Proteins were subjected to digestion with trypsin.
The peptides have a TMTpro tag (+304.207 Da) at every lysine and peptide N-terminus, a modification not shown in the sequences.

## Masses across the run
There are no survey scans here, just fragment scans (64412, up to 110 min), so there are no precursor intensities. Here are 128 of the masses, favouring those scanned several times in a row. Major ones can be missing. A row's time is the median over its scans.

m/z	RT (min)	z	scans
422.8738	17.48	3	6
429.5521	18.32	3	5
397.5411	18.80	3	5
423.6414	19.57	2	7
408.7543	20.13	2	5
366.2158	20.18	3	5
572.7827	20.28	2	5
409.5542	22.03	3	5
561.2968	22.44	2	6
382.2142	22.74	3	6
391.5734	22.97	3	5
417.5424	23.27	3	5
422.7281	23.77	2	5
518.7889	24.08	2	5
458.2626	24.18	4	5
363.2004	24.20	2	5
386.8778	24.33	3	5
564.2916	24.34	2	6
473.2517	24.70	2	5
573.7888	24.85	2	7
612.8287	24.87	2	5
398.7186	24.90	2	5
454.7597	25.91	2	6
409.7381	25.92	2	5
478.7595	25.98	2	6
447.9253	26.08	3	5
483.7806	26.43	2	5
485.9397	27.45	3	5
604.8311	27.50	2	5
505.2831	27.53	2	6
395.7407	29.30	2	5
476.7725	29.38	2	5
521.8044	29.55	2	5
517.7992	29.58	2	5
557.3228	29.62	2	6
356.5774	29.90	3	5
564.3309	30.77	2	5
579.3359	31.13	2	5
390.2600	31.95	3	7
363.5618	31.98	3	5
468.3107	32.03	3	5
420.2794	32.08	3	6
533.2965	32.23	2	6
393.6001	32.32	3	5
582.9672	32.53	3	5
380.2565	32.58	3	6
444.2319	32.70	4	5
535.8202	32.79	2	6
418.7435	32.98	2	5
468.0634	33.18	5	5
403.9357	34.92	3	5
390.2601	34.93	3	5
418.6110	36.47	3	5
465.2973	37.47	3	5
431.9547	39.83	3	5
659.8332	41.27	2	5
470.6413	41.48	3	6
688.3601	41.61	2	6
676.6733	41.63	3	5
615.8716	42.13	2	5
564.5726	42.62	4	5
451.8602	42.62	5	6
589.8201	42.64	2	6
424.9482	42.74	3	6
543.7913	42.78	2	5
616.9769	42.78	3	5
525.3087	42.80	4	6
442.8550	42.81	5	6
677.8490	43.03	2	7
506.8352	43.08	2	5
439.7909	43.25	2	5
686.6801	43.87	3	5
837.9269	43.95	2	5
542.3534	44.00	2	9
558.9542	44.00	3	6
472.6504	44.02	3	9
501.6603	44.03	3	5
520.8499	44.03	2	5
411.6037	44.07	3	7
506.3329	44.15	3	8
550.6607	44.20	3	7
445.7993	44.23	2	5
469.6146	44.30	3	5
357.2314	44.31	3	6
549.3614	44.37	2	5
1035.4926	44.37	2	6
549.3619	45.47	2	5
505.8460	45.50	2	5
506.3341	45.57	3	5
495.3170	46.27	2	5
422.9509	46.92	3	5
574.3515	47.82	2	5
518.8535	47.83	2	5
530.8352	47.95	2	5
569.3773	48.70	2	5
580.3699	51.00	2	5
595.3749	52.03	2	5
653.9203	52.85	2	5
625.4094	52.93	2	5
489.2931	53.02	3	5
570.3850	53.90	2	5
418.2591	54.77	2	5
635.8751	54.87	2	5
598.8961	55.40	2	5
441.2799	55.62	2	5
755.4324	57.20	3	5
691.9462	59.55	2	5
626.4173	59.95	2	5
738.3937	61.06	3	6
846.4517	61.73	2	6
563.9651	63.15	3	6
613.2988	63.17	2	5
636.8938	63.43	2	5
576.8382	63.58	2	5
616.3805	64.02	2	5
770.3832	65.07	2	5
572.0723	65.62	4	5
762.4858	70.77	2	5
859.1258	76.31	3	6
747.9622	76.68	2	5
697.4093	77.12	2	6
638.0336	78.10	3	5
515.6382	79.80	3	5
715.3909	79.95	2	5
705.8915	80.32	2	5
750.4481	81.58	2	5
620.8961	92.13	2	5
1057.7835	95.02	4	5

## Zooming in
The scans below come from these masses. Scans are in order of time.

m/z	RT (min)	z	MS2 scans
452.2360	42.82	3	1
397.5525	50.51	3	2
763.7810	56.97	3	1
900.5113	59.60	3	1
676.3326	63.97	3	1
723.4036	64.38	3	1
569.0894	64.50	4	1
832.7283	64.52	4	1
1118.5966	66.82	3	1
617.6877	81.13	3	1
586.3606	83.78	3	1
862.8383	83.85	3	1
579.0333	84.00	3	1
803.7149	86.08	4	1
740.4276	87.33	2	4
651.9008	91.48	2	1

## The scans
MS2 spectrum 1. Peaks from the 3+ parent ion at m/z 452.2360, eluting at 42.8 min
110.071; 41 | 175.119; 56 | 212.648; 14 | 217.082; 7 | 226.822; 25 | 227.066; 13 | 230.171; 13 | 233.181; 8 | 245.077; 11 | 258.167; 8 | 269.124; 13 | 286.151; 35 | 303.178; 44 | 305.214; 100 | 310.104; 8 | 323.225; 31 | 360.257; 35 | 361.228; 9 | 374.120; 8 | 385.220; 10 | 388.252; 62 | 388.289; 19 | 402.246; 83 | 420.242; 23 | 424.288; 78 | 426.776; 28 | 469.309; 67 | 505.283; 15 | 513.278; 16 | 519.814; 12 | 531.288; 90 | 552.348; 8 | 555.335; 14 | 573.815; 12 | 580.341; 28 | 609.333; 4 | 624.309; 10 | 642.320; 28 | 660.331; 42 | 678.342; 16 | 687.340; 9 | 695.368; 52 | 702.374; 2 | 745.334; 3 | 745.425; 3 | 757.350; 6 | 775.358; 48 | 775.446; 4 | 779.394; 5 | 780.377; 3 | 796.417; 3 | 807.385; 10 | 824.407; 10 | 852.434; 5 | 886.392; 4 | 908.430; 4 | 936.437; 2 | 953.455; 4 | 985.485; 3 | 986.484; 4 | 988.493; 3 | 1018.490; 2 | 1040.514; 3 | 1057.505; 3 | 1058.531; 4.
Identified fragments: 175.119 [y1] | 217.082 [DE-CO internal] | 227.066 [DE-H2O internal] | 245.077 [DE internal] | 286.151 [y2-NH3] | 303.178 [y2] | 305.214 [intact tag] | 374.120 [DEE internal] | 385.220 [y3-NH3] | 402.246 [y3] | 424.288 [a1] | 513.278 [y4-H2O] | 531.288 [y4] | 552.348 [a2] | 580.341 [b2] | 642.320 [y5-H2O] | 660.331 [y5] | 678.342 [b3-NH3] | 695.368 [b3] | 757.350 [y6-H2O] | 775.358 [y6] | 796.417 [a4] | 807.385 [b4-NH3] | 824.407 [b4] | 886.392 [y7-NH3] | 953.455 [b5]
Proposed peptides:
1. FQDEEVQR (99%)

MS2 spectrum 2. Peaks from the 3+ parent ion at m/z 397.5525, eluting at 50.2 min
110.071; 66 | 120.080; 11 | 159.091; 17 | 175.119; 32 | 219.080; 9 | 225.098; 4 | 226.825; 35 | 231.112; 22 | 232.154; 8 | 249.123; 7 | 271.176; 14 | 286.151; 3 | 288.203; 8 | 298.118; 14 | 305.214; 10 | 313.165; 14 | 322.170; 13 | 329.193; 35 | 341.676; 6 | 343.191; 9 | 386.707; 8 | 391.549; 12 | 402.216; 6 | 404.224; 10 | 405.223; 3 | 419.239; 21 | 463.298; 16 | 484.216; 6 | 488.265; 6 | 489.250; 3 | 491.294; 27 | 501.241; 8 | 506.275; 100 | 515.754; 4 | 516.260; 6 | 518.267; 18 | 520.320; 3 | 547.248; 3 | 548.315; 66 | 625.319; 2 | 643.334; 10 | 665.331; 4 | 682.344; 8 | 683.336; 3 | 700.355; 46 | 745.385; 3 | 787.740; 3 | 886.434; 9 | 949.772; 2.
Identified fragments: 110.071 [imm(H)] | 159.091 [imm(W)] | 175.119 [y1] | 219.080 [SM internal] | 225.098 [HS internal] | 271.176 [y2-NH3] | 288.203 [y2] | 305.214 [intact tag] | 313.165 [y5-H2O++] | 322.170 [y5++] | 341.676 [y6-H2O++] | 343.191 [b3++] | 386.707 [b4++] | 391.549 [parent-H2O+++] | 402.216 [y3-NH3] | 419.239 [y3] | 463.298 [a1] | 488.265 [y4-H2O] | 489.250 [y4-NH3] | 491.294 [b1] | 506.275 [y4] | 520.320 [a2] | 548.315 [b2] | 625.319 [y5-H2O] | 643.334 [y5] | 682.344 [y6-H2O] | 700.355 [y6]
Proposed peptides:
1. WGHSMLR (99%)

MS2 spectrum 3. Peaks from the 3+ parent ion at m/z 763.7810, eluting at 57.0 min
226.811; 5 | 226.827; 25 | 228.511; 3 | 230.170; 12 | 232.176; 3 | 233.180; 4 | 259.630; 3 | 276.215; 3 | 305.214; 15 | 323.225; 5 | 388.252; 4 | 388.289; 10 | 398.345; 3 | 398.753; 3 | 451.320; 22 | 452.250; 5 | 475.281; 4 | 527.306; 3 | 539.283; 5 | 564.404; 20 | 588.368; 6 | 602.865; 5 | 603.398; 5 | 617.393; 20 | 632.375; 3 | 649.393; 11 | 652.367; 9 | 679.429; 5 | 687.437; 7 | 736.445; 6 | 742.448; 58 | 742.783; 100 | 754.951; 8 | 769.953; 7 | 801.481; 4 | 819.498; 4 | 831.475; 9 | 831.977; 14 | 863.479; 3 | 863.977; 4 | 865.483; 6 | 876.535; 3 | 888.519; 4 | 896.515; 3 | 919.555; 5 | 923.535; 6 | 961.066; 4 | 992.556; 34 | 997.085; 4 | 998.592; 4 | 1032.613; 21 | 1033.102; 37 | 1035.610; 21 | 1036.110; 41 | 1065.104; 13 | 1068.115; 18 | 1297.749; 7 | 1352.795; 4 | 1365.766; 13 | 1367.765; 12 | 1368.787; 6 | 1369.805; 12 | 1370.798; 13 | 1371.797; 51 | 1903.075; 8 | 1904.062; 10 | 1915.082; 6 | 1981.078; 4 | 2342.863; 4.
Identified fragments: 305.214 [intact tag] | 451.320 [y1] | 452.250 [b1] | 475.281 [b2-CH4SO] | 539.283 [b2] | 564.404 [y2] | 588.368 [b3-CH4SO] | 649.393 [b6++] | 652.367 [b3] | 679.429 [y3] | 687.437 [b4-CH4SO] | 742.448 [parent-CH4SO+++] | 742.783 [parent-CH4SO+++ isotope] | 769.953 [y8++] | 801.481 [b5-CH4SO] | 819.498 [y9++] | 863.479 [b10++] | 863.977 [b10++ isotope] | 865.483 [b5] | 919.555 [y11++] | 992.556 [y6]
Proposed peptides:
1. M(ox)SLVNKPSEDIK (99%)

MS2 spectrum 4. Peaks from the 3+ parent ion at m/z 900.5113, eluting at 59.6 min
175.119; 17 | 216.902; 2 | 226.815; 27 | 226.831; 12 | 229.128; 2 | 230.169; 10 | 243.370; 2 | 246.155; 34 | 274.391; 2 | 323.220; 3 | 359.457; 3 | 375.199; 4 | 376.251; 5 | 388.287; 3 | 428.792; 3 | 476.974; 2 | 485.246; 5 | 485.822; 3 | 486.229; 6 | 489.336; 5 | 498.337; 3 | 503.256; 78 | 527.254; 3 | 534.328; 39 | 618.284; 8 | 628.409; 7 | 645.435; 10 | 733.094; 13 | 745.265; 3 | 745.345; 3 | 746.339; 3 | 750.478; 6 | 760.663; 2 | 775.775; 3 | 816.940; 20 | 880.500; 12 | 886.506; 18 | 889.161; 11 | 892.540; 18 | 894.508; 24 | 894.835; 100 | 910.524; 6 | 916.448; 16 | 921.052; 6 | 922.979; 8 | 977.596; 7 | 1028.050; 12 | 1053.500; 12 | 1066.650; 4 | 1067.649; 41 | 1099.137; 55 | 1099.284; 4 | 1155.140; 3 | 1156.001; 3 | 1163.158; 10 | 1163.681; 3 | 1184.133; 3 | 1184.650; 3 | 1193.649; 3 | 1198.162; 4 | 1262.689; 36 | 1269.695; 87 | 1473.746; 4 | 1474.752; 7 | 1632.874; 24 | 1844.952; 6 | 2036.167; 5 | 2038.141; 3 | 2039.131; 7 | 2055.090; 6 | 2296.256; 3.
Identified fragments: 175.119 [y1] | 229.128 [y2-NH3] | 246.155 [y2] | 323.220 [b3++] | 375.199 [y3] | 376.251 [b1] | 485.246 [y4-H2O] | 486.229 [y4-NH3] | 489.336 [b2] | 503.256 [y4] | 527.254 [y9++] | 534.328 [b7++] | 618.284 [y5] | 628.409 [b3-NH3] | 645.435 [b3] | 746.339 [y6] | 750.478 [b8++] | 816.940 [y11++] | 892.540 [b10++] | 894.508 [parent-H2O+++] | 894.835 [parent-NH3+++] | 916.448 [y8] | 921.052 [b11++] | 922.979 [y13++] | 977.596 [b12++] | 1028.050 [y15++] | 1053.500 [y9] | 1067.649 [b7] | 1099.137 [b14++] | 1163.158 [b15++] | 1632.874 [y11] | 1844.952 [y13] | 2055.090 [y15]
Proposed peptides:
1. ALRPLPDKFHGLQDQEAR (99%)

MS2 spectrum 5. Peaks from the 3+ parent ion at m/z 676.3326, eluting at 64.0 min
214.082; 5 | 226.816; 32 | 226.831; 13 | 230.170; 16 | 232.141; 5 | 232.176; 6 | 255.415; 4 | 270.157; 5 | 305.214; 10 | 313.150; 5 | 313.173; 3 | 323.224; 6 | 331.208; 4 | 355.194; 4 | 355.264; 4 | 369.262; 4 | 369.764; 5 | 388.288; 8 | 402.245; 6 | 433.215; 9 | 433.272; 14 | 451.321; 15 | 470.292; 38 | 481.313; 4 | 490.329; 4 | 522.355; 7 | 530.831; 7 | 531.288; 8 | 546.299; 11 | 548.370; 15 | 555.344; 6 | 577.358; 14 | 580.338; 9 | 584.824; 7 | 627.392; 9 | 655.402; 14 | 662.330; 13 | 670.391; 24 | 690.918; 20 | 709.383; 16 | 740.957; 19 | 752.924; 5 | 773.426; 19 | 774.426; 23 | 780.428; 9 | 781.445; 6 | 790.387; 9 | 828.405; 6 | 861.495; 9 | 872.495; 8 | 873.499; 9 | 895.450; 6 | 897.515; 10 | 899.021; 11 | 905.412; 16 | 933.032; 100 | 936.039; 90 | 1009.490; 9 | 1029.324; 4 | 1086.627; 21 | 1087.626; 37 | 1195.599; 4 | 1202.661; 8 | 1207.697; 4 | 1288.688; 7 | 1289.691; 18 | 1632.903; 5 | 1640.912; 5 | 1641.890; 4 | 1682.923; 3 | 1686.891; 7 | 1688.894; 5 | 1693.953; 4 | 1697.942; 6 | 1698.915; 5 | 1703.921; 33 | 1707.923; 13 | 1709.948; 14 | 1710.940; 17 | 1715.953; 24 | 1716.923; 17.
Identified fragments: 232.141 [y2] | 305.214 [intact tag] | 331.208 [y3] | 402.245 [y4] | 433.272 [b1] | 531.288 [y5] | 580.338 [b2] | 662.330 [y6] | 709.383 [b3] | 780.428 [b4] | 790.387 [y7] | 895.450 [b5] | 905.412 [y8] | 1009.490 [b6]
Proposed peptides:
1. QFEADNIDQMEAVGR (90%)
Probable co-eluting peptide: KSDLTVGAVLSGNR/3 at m/z 675.74, with 433.215 [y4] | 546.299 [y5] | 773.426 [y8] | 872.495 [y9] | 1086.627 [y11] | 1288.688 [y13]

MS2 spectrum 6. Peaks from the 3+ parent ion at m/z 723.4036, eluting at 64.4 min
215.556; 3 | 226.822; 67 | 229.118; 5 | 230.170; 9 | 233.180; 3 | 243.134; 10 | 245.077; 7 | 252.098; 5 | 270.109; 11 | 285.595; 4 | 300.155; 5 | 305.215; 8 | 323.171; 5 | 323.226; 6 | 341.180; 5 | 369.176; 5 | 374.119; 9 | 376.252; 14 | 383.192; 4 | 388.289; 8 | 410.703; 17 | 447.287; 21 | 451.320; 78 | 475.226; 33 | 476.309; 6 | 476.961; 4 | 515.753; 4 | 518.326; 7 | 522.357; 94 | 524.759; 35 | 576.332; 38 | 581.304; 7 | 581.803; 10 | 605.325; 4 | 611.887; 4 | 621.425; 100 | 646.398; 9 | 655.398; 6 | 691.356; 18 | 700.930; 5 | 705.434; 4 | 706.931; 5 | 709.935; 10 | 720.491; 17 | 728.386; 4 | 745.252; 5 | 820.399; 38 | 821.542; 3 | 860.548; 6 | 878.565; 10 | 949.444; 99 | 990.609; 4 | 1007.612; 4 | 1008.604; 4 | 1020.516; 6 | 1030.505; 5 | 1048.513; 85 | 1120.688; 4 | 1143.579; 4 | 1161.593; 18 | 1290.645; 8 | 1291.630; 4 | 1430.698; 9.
Identified fragments: 229.118 [EV internal] | 243.134 [IE internal] | 245.077 [EN(deam) internal] | 300.155 [IEG internal] | 305.215 [intact tag] | 374.119 [EN(deam)E internal] | 376.252 [b1] | 447.287 [b2] | 451.320 [y1] | 522.357 [y2] | 576.332 [b3] | 621.425 [y3] | 691.356 [b4] | 720.491 [y4] | 820.399 [b5] | 821.542 [y5] | 860.548 [y6-H2O] | 878.565 [y6] | 949.444 [b6] | 1007.612 [y7] | 1020.516 [a7] | 1030.505 [b7-H2O] | 1048.513 [b7] | 1120.688 [y8] | 1143.579 [b8-H2O] | 1161.593 [b8] | 1290.645 [b9] | 1430.698 [b11-H2O]
Proposed peptides:
1. AAEN(deam)EEVIEGTVVAK (99%)

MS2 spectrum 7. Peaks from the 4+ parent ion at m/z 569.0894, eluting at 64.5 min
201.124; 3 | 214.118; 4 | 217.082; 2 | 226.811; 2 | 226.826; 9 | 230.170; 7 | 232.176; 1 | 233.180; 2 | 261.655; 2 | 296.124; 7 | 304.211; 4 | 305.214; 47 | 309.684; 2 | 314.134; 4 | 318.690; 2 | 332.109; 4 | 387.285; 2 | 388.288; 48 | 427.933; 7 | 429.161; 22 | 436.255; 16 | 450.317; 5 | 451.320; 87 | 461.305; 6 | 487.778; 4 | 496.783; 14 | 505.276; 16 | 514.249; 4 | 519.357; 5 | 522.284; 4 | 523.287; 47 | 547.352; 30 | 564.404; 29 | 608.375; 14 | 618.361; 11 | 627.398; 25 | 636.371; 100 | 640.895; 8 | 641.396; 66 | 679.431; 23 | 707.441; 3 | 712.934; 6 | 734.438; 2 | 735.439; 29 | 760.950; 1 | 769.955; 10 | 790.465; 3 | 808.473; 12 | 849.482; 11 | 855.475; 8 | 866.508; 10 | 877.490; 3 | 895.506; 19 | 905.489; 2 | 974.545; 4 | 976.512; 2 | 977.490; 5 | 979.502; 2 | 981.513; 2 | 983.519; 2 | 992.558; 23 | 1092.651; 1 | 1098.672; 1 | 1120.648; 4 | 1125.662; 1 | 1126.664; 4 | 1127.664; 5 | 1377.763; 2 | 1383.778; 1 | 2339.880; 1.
Compared with scan 3, the neutral mass is about 15.99 Da lighter. Recurring here: scan 3's y1, y2, y3, y6 and y8++. Moved by the same mass, divided by the ion's charge: scan 3's b1 to 436.255, b2 to 523.287, b3 to 636.371, b5 to 849.482, b6++ to 641.396.
Identified fragments: 201.124 [SL internal] | 214.118 [VN internal] | 217.082 [SE internal] | 296.124 [PSE-H2O internal] | 305.214 [intact tag] | 314.134 [PSE internal] | 332.109 [SED internal] | 429.161 [PSED internal] | 436.255 [b1] | 451.320 [y1] | 487.778 [y6-H2O++] | 496.783 [y6++] | 505.276 [b2-H2O] | 519.357 [NK-CO internal] | 523.287 [b2] | 547.352 [NK internal] | 564.404 [y2] | 608.375 [a3] | 618.361 [b3-H2O] | 636.371 [b3] | 641.396 [b6++] | 679.431 [y3] | 707.441 [a4] | 712.934 [y7++] | 735.439 [b4] | 760.950 [y8-H2O++] | 769.955 [y8++] | 790.465 [y4-H2O] | 808.473 [y4] | 849.482 [b5] | 855.475 [b10++] | 877.490 [y5-H2O] | 895.506 [y5] | 974.545 [y6-H2O] | 992.558 [y6]
Proposed peptides:
1. MSLVNKPSEDIK (99%)

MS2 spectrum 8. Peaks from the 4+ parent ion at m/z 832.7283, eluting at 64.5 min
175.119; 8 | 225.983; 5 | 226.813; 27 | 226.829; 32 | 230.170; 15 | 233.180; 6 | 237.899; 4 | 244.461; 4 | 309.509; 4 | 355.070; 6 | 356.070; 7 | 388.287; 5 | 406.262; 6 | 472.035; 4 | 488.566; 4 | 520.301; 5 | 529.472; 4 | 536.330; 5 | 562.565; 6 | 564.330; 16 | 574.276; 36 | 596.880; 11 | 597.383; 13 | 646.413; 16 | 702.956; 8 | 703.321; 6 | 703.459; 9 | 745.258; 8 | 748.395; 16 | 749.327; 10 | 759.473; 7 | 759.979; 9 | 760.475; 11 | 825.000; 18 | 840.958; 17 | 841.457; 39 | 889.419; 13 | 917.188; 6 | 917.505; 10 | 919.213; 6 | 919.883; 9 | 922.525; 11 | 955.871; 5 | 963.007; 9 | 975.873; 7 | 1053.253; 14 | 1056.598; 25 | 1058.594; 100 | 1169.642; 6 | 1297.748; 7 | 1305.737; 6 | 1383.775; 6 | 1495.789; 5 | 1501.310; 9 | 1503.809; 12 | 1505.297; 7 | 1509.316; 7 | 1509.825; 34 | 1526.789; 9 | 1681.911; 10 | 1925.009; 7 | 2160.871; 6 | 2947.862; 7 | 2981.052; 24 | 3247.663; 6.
Identified fragments: 175.119 [y1] | 406.262 [b1] | 536.330 [a3] | 564.330 [b3] | 574.276 [y5] | 596.880 [b6++] | 597.383 [b6++ isotope] | 646.413 [b7++] | 702.956 [b8++] | 703.321 [y6] | 703.459 [b8++ isotope] | 759.473 [b13+++] | 759.979 [b9++] | 760.475 [b9++ isotope] | 840.958 [y12++] | 889.419 [y8] | 955.871 [y20+++]
Proposed peptides:
1. TGTPVKVINEPVKYSVEPNGMR (99%)

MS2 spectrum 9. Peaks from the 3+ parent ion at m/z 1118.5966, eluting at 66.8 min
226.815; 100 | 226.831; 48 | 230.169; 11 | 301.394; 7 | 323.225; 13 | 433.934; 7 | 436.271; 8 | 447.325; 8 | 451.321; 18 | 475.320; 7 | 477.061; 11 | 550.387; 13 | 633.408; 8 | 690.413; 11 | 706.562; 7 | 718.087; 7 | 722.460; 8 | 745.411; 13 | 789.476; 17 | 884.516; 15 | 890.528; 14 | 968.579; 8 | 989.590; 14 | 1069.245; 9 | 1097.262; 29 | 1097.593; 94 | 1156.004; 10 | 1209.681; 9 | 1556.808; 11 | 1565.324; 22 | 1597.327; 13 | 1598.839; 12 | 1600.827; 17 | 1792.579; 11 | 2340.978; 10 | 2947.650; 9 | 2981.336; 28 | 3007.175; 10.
Identified fragments: none
Proposed peptides: unassigned

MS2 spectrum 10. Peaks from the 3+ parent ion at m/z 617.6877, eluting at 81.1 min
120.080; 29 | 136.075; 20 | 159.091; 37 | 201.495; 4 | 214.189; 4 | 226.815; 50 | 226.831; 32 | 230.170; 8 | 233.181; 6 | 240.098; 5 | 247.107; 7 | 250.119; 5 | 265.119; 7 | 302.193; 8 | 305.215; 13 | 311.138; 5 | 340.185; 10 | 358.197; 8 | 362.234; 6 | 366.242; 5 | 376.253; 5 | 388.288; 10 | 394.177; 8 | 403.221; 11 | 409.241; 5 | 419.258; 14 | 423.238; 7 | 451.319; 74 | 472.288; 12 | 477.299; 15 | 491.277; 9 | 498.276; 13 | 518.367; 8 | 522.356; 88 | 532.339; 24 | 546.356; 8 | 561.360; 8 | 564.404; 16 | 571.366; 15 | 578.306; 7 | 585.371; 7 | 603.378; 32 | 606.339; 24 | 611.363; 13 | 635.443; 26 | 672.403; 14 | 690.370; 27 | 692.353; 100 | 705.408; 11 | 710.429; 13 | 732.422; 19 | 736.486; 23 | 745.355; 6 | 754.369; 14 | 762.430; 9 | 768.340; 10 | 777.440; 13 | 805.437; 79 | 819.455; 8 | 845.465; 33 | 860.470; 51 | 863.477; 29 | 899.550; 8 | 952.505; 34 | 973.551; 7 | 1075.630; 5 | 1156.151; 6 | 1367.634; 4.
Identified fragments: 120.080 [imm(F)] | 136.075 [imm(Y)] | 247.107 [YT-H2O internal] | 265.119 [YT internal] | 305.215 [intact tag] | 311.138 [FY internal] | 362.234 [b1] | 451.319 [y1] | 491.277 [b2] | 522.356 [y2] | 578.306 [b3] | 635.443 [y3] | 692.353 [b4] | 736.486 [y4] | 777.440 [a5] | 805.437 [b5] | 899.550 [y5] | 952.505 [b6]
Proposed peptides:
1. GESNLFYTLAK (99%)

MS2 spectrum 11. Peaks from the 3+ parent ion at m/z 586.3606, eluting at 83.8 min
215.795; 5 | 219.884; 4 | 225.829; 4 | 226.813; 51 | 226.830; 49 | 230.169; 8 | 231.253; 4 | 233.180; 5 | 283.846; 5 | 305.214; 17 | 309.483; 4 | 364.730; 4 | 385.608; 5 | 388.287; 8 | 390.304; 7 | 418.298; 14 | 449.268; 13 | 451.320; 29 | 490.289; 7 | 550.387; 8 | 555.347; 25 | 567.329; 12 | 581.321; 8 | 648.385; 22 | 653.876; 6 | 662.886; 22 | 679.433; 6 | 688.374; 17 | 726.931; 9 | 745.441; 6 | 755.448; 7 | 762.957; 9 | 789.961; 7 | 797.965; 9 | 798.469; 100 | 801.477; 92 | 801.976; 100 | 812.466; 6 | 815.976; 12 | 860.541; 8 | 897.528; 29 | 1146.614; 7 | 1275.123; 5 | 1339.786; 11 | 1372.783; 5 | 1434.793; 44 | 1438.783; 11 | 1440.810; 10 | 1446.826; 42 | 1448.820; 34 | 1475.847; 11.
Identified fragments: none
Proposed peptides: no confident match

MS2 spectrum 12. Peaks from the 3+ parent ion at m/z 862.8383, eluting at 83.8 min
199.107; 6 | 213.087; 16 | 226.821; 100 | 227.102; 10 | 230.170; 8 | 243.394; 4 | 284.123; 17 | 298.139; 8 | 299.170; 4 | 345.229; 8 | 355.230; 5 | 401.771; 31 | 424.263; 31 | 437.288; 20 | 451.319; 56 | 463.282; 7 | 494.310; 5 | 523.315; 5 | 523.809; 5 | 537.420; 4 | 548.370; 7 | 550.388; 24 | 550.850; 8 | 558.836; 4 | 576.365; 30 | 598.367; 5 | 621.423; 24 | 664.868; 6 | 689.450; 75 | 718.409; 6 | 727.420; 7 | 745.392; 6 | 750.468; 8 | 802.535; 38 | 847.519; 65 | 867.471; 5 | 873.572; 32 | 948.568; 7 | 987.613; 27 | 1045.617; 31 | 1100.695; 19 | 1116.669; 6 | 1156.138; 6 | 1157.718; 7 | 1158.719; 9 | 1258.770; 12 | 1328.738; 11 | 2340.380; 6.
Identified fragments: 199.107 [TP internal] | 213.087 [PD internal] | 227.102 [PE internal] | 284.123 [PDA internal] | 298.139 [PEA internal] | 299.170 [LAN internal] | 424.263 [y5++] | 451.319 [y1] | 463.282 [b2] | 523.315 [y7++] | 548.370 [a3] | 550.388 [y2] | 558.836 [y8++] | 576.365 [b3] | 621.423 [y3] | 664.868 [y10++] | 689.450 [b4] | 750.468 [y4] | 802.535 [b5] | 847.519 [y5] | 873.572 [b6] | 948.568 [y6] | 987.613 [b7] | 1045.617 [y7] | 1100.695 [b8] | 1116.669 [y8] | 1157.718 [b9] | 1158.719 [b9 isotope] | 1258.770 [b10] | 1328.738 [y10]
Proposed peptides:
1. TGILLANLGTPDAPTPEAVK (99%)

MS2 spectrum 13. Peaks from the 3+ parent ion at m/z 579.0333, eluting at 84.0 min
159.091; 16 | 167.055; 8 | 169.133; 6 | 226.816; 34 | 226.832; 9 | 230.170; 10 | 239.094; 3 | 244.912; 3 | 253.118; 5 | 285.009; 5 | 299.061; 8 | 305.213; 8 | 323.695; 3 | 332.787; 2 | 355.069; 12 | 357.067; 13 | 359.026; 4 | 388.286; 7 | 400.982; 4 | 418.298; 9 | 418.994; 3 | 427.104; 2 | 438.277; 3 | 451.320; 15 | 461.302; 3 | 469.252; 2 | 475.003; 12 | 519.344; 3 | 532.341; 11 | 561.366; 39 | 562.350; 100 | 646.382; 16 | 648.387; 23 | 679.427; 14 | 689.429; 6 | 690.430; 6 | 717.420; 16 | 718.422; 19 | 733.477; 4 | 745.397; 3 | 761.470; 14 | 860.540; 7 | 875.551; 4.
Identified fragments: 305.213 [intact tag] | 418.298 [b1] | 438.277 [y5++] | 451.320 [y1] | 519.344 [b2] | 562.350 [y2-H2O] | 648.387 [b3] | 679.427 [y3] | 733.477 [a4] | 761.470 [b4] | 860.540 [b5] | 875.551 [y5]
Proposed peptides:
1. LTELVPVVEK (99%)

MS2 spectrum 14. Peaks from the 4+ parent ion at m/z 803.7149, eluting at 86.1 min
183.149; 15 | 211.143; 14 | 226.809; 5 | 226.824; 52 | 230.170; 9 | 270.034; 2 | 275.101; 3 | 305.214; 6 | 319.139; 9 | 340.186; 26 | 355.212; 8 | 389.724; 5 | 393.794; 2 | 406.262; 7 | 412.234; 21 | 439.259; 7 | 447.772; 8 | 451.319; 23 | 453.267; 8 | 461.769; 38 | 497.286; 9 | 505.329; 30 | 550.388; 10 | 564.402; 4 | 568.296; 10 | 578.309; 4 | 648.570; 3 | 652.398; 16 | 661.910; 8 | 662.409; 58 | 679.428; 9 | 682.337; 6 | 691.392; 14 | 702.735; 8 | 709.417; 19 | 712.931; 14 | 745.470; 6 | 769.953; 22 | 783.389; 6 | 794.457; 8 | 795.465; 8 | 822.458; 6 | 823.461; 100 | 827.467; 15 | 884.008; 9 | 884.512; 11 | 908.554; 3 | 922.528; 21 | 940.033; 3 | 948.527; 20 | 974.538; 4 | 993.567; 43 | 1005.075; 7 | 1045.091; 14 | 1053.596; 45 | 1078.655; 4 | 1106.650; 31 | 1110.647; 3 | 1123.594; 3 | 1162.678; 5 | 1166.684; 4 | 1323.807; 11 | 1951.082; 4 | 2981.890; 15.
Identified fragments: 183.149 [LP-CO internal] | 211.143 [LP internal] | 305.214 [intact tag] | 319.139 [FGN internal] | 340.186 [PLE internal] | 406.262 [b1] | 451.319 [y1] | 453.267 [LPLE internal] | 505.329 [b2] | 550.388 [y2] | 568.296 [PLELD internal] | 652.398 [b3] | 662.409 [y6++] | 679.428 [y3] | 682.337 [PLELDN internal] | 702.735 [y13+++] | 709.417 [b4] | 712.931 [y7++] | 769.953 [y8++] | 794.457 [y4] | 795.465 [a5] | 823.461 [b5] | 827.467 [y9++] | 884.008 [y10++] | 884.512 [y10++ isotope] | 922.528 [b6] | 948.527 [y11++] | 993.567 [b7] | 1005.075 [y12++] | 1045.091 [y13-NH3++] | 1053.596 [y13++] | 1078.655 [a8] | 1106.650 [b8] | 1323.807 [y6]
Proposed peptides:
1. TVFGNVALPLELDNTPKDEVK (99%)

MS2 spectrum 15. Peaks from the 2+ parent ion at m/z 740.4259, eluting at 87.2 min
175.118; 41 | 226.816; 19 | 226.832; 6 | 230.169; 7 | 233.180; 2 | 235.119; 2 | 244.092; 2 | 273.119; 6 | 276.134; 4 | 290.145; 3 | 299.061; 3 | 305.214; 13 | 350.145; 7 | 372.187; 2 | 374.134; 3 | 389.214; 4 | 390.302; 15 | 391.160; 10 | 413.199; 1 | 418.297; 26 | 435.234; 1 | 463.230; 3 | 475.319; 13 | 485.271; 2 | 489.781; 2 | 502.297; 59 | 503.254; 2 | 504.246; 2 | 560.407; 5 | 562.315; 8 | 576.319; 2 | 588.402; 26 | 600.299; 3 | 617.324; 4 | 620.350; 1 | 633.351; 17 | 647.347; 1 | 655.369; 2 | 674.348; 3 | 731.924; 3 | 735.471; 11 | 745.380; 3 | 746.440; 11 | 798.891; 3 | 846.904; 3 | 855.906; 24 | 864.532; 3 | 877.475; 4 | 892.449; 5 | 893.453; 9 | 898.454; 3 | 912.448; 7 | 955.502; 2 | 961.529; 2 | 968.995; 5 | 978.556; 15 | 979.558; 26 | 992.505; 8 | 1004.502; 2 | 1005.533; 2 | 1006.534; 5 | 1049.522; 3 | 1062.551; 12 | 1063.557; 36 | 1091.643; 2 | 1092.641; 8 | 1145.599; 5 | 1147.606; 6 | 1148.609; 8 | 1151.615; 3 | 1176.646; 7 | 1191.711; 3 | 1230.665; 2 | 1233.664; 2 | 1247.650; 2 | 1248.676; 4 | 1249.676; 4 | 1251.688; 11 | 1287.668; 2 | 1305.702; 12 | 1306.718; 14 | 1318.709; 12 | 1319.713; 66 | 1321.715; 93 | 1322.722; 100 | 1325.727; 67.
Identified fragments: 175.118 [y1] | 273.119 [y2-NH3] | 290.145 [y2] | 305.214 [intact tag] | 372.187 [y3-NH3] | 389.214 [y3] | 390.302 [a1] | 391.160 [FQD internal] | 418.297 [b1] | 475.319 [b2] | 485.271 [y4-NH3] | 502.297 [y4] | 504.246 [IFQD internal] | 560.407 [a3] | 588.402 [b3] | 600.299 [y5-NH3] | 617.324 [y5] | 735.471 [b4] | 745.380 [y6] | 892.449 [y7] | 961.529 [b6-NH3] | 978.556 [b6] | 1005.533 [y8] | 1062.551 [y9] | 1091.643 [b7]
Proposed peptides:
1. IGIFQDLVDR (99%)

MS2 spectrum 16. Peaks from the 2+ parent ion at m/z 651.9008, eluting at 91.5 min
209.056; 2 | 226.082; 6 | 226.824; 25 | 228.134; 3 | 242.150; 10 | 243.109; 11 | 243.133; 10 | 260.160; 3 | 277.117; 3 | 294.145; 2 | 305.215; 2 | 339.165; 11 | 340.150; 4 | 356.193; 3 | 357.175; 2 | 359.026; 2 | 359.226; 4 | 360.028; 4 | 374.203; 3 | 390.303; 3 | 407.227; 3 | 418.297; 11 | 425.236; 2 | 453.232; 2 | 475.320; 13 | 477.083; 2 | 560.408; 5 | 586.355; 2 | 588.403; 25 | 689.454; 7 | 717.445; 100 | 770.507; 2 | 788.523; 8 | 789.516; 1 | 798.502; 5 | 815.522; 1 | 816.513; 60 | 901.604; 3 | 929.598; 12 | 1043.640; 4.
Identified fragments: 228.134 [LN internal] | 242.150 [y2-H2O] | 243.109 [NQ internal] | 243.133 [y2-NH3] | 260.160 [y2] | 305.215 [intact tag] | 356.193 [y3-H2O] | 357.175 [y3-NH3] | 374.203 [y3] | 390.303 [a1] | 418.297 [b1] | 475.320 [b2] | 560.408 [a3] | 586.355 [y5] | 588.403 [b3] | 689.454 [a4] | 717.445 [b4] | 788.523 [a5] | 798.502 [b5-H2O] | 816.513 [b5] | 901.604 [a6] | 929.598 [b6] | 1043.640 [b7]
Proposed peptides:
1. LGLEVLNQL (99%)

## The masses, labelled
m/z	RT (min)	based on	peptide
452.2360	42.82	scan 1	FQDEEVQR
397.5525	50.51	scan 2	WGHSMLR
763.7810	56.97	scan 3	M(ox)SLVNKPSEDIK
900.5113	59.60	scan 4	ALRPLPDKFHGLQDQEAR
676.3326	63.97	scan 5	QFEADNIDQMEAVGR
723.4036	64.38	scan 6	AAEN(deam)EEVIEGTVVAK
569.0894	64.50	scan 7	MSLVNKPSEDIK
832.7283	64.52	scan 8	TGTPVKVINEPVKYSVEPNGMR
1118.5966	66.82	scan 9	unknown
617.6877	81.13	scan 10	GESNLFYTLAK
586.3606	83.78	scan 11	unknown
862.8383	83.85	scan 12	TGILLANLGTPDAPTPEAVK
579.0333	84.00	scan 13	LTELVPVVEK
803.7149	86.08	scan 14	TVFGNVALPLELDNTPKDEVK
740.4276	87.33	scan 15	IGIFQDLVDR
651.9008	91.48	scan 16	LGLEVLNQL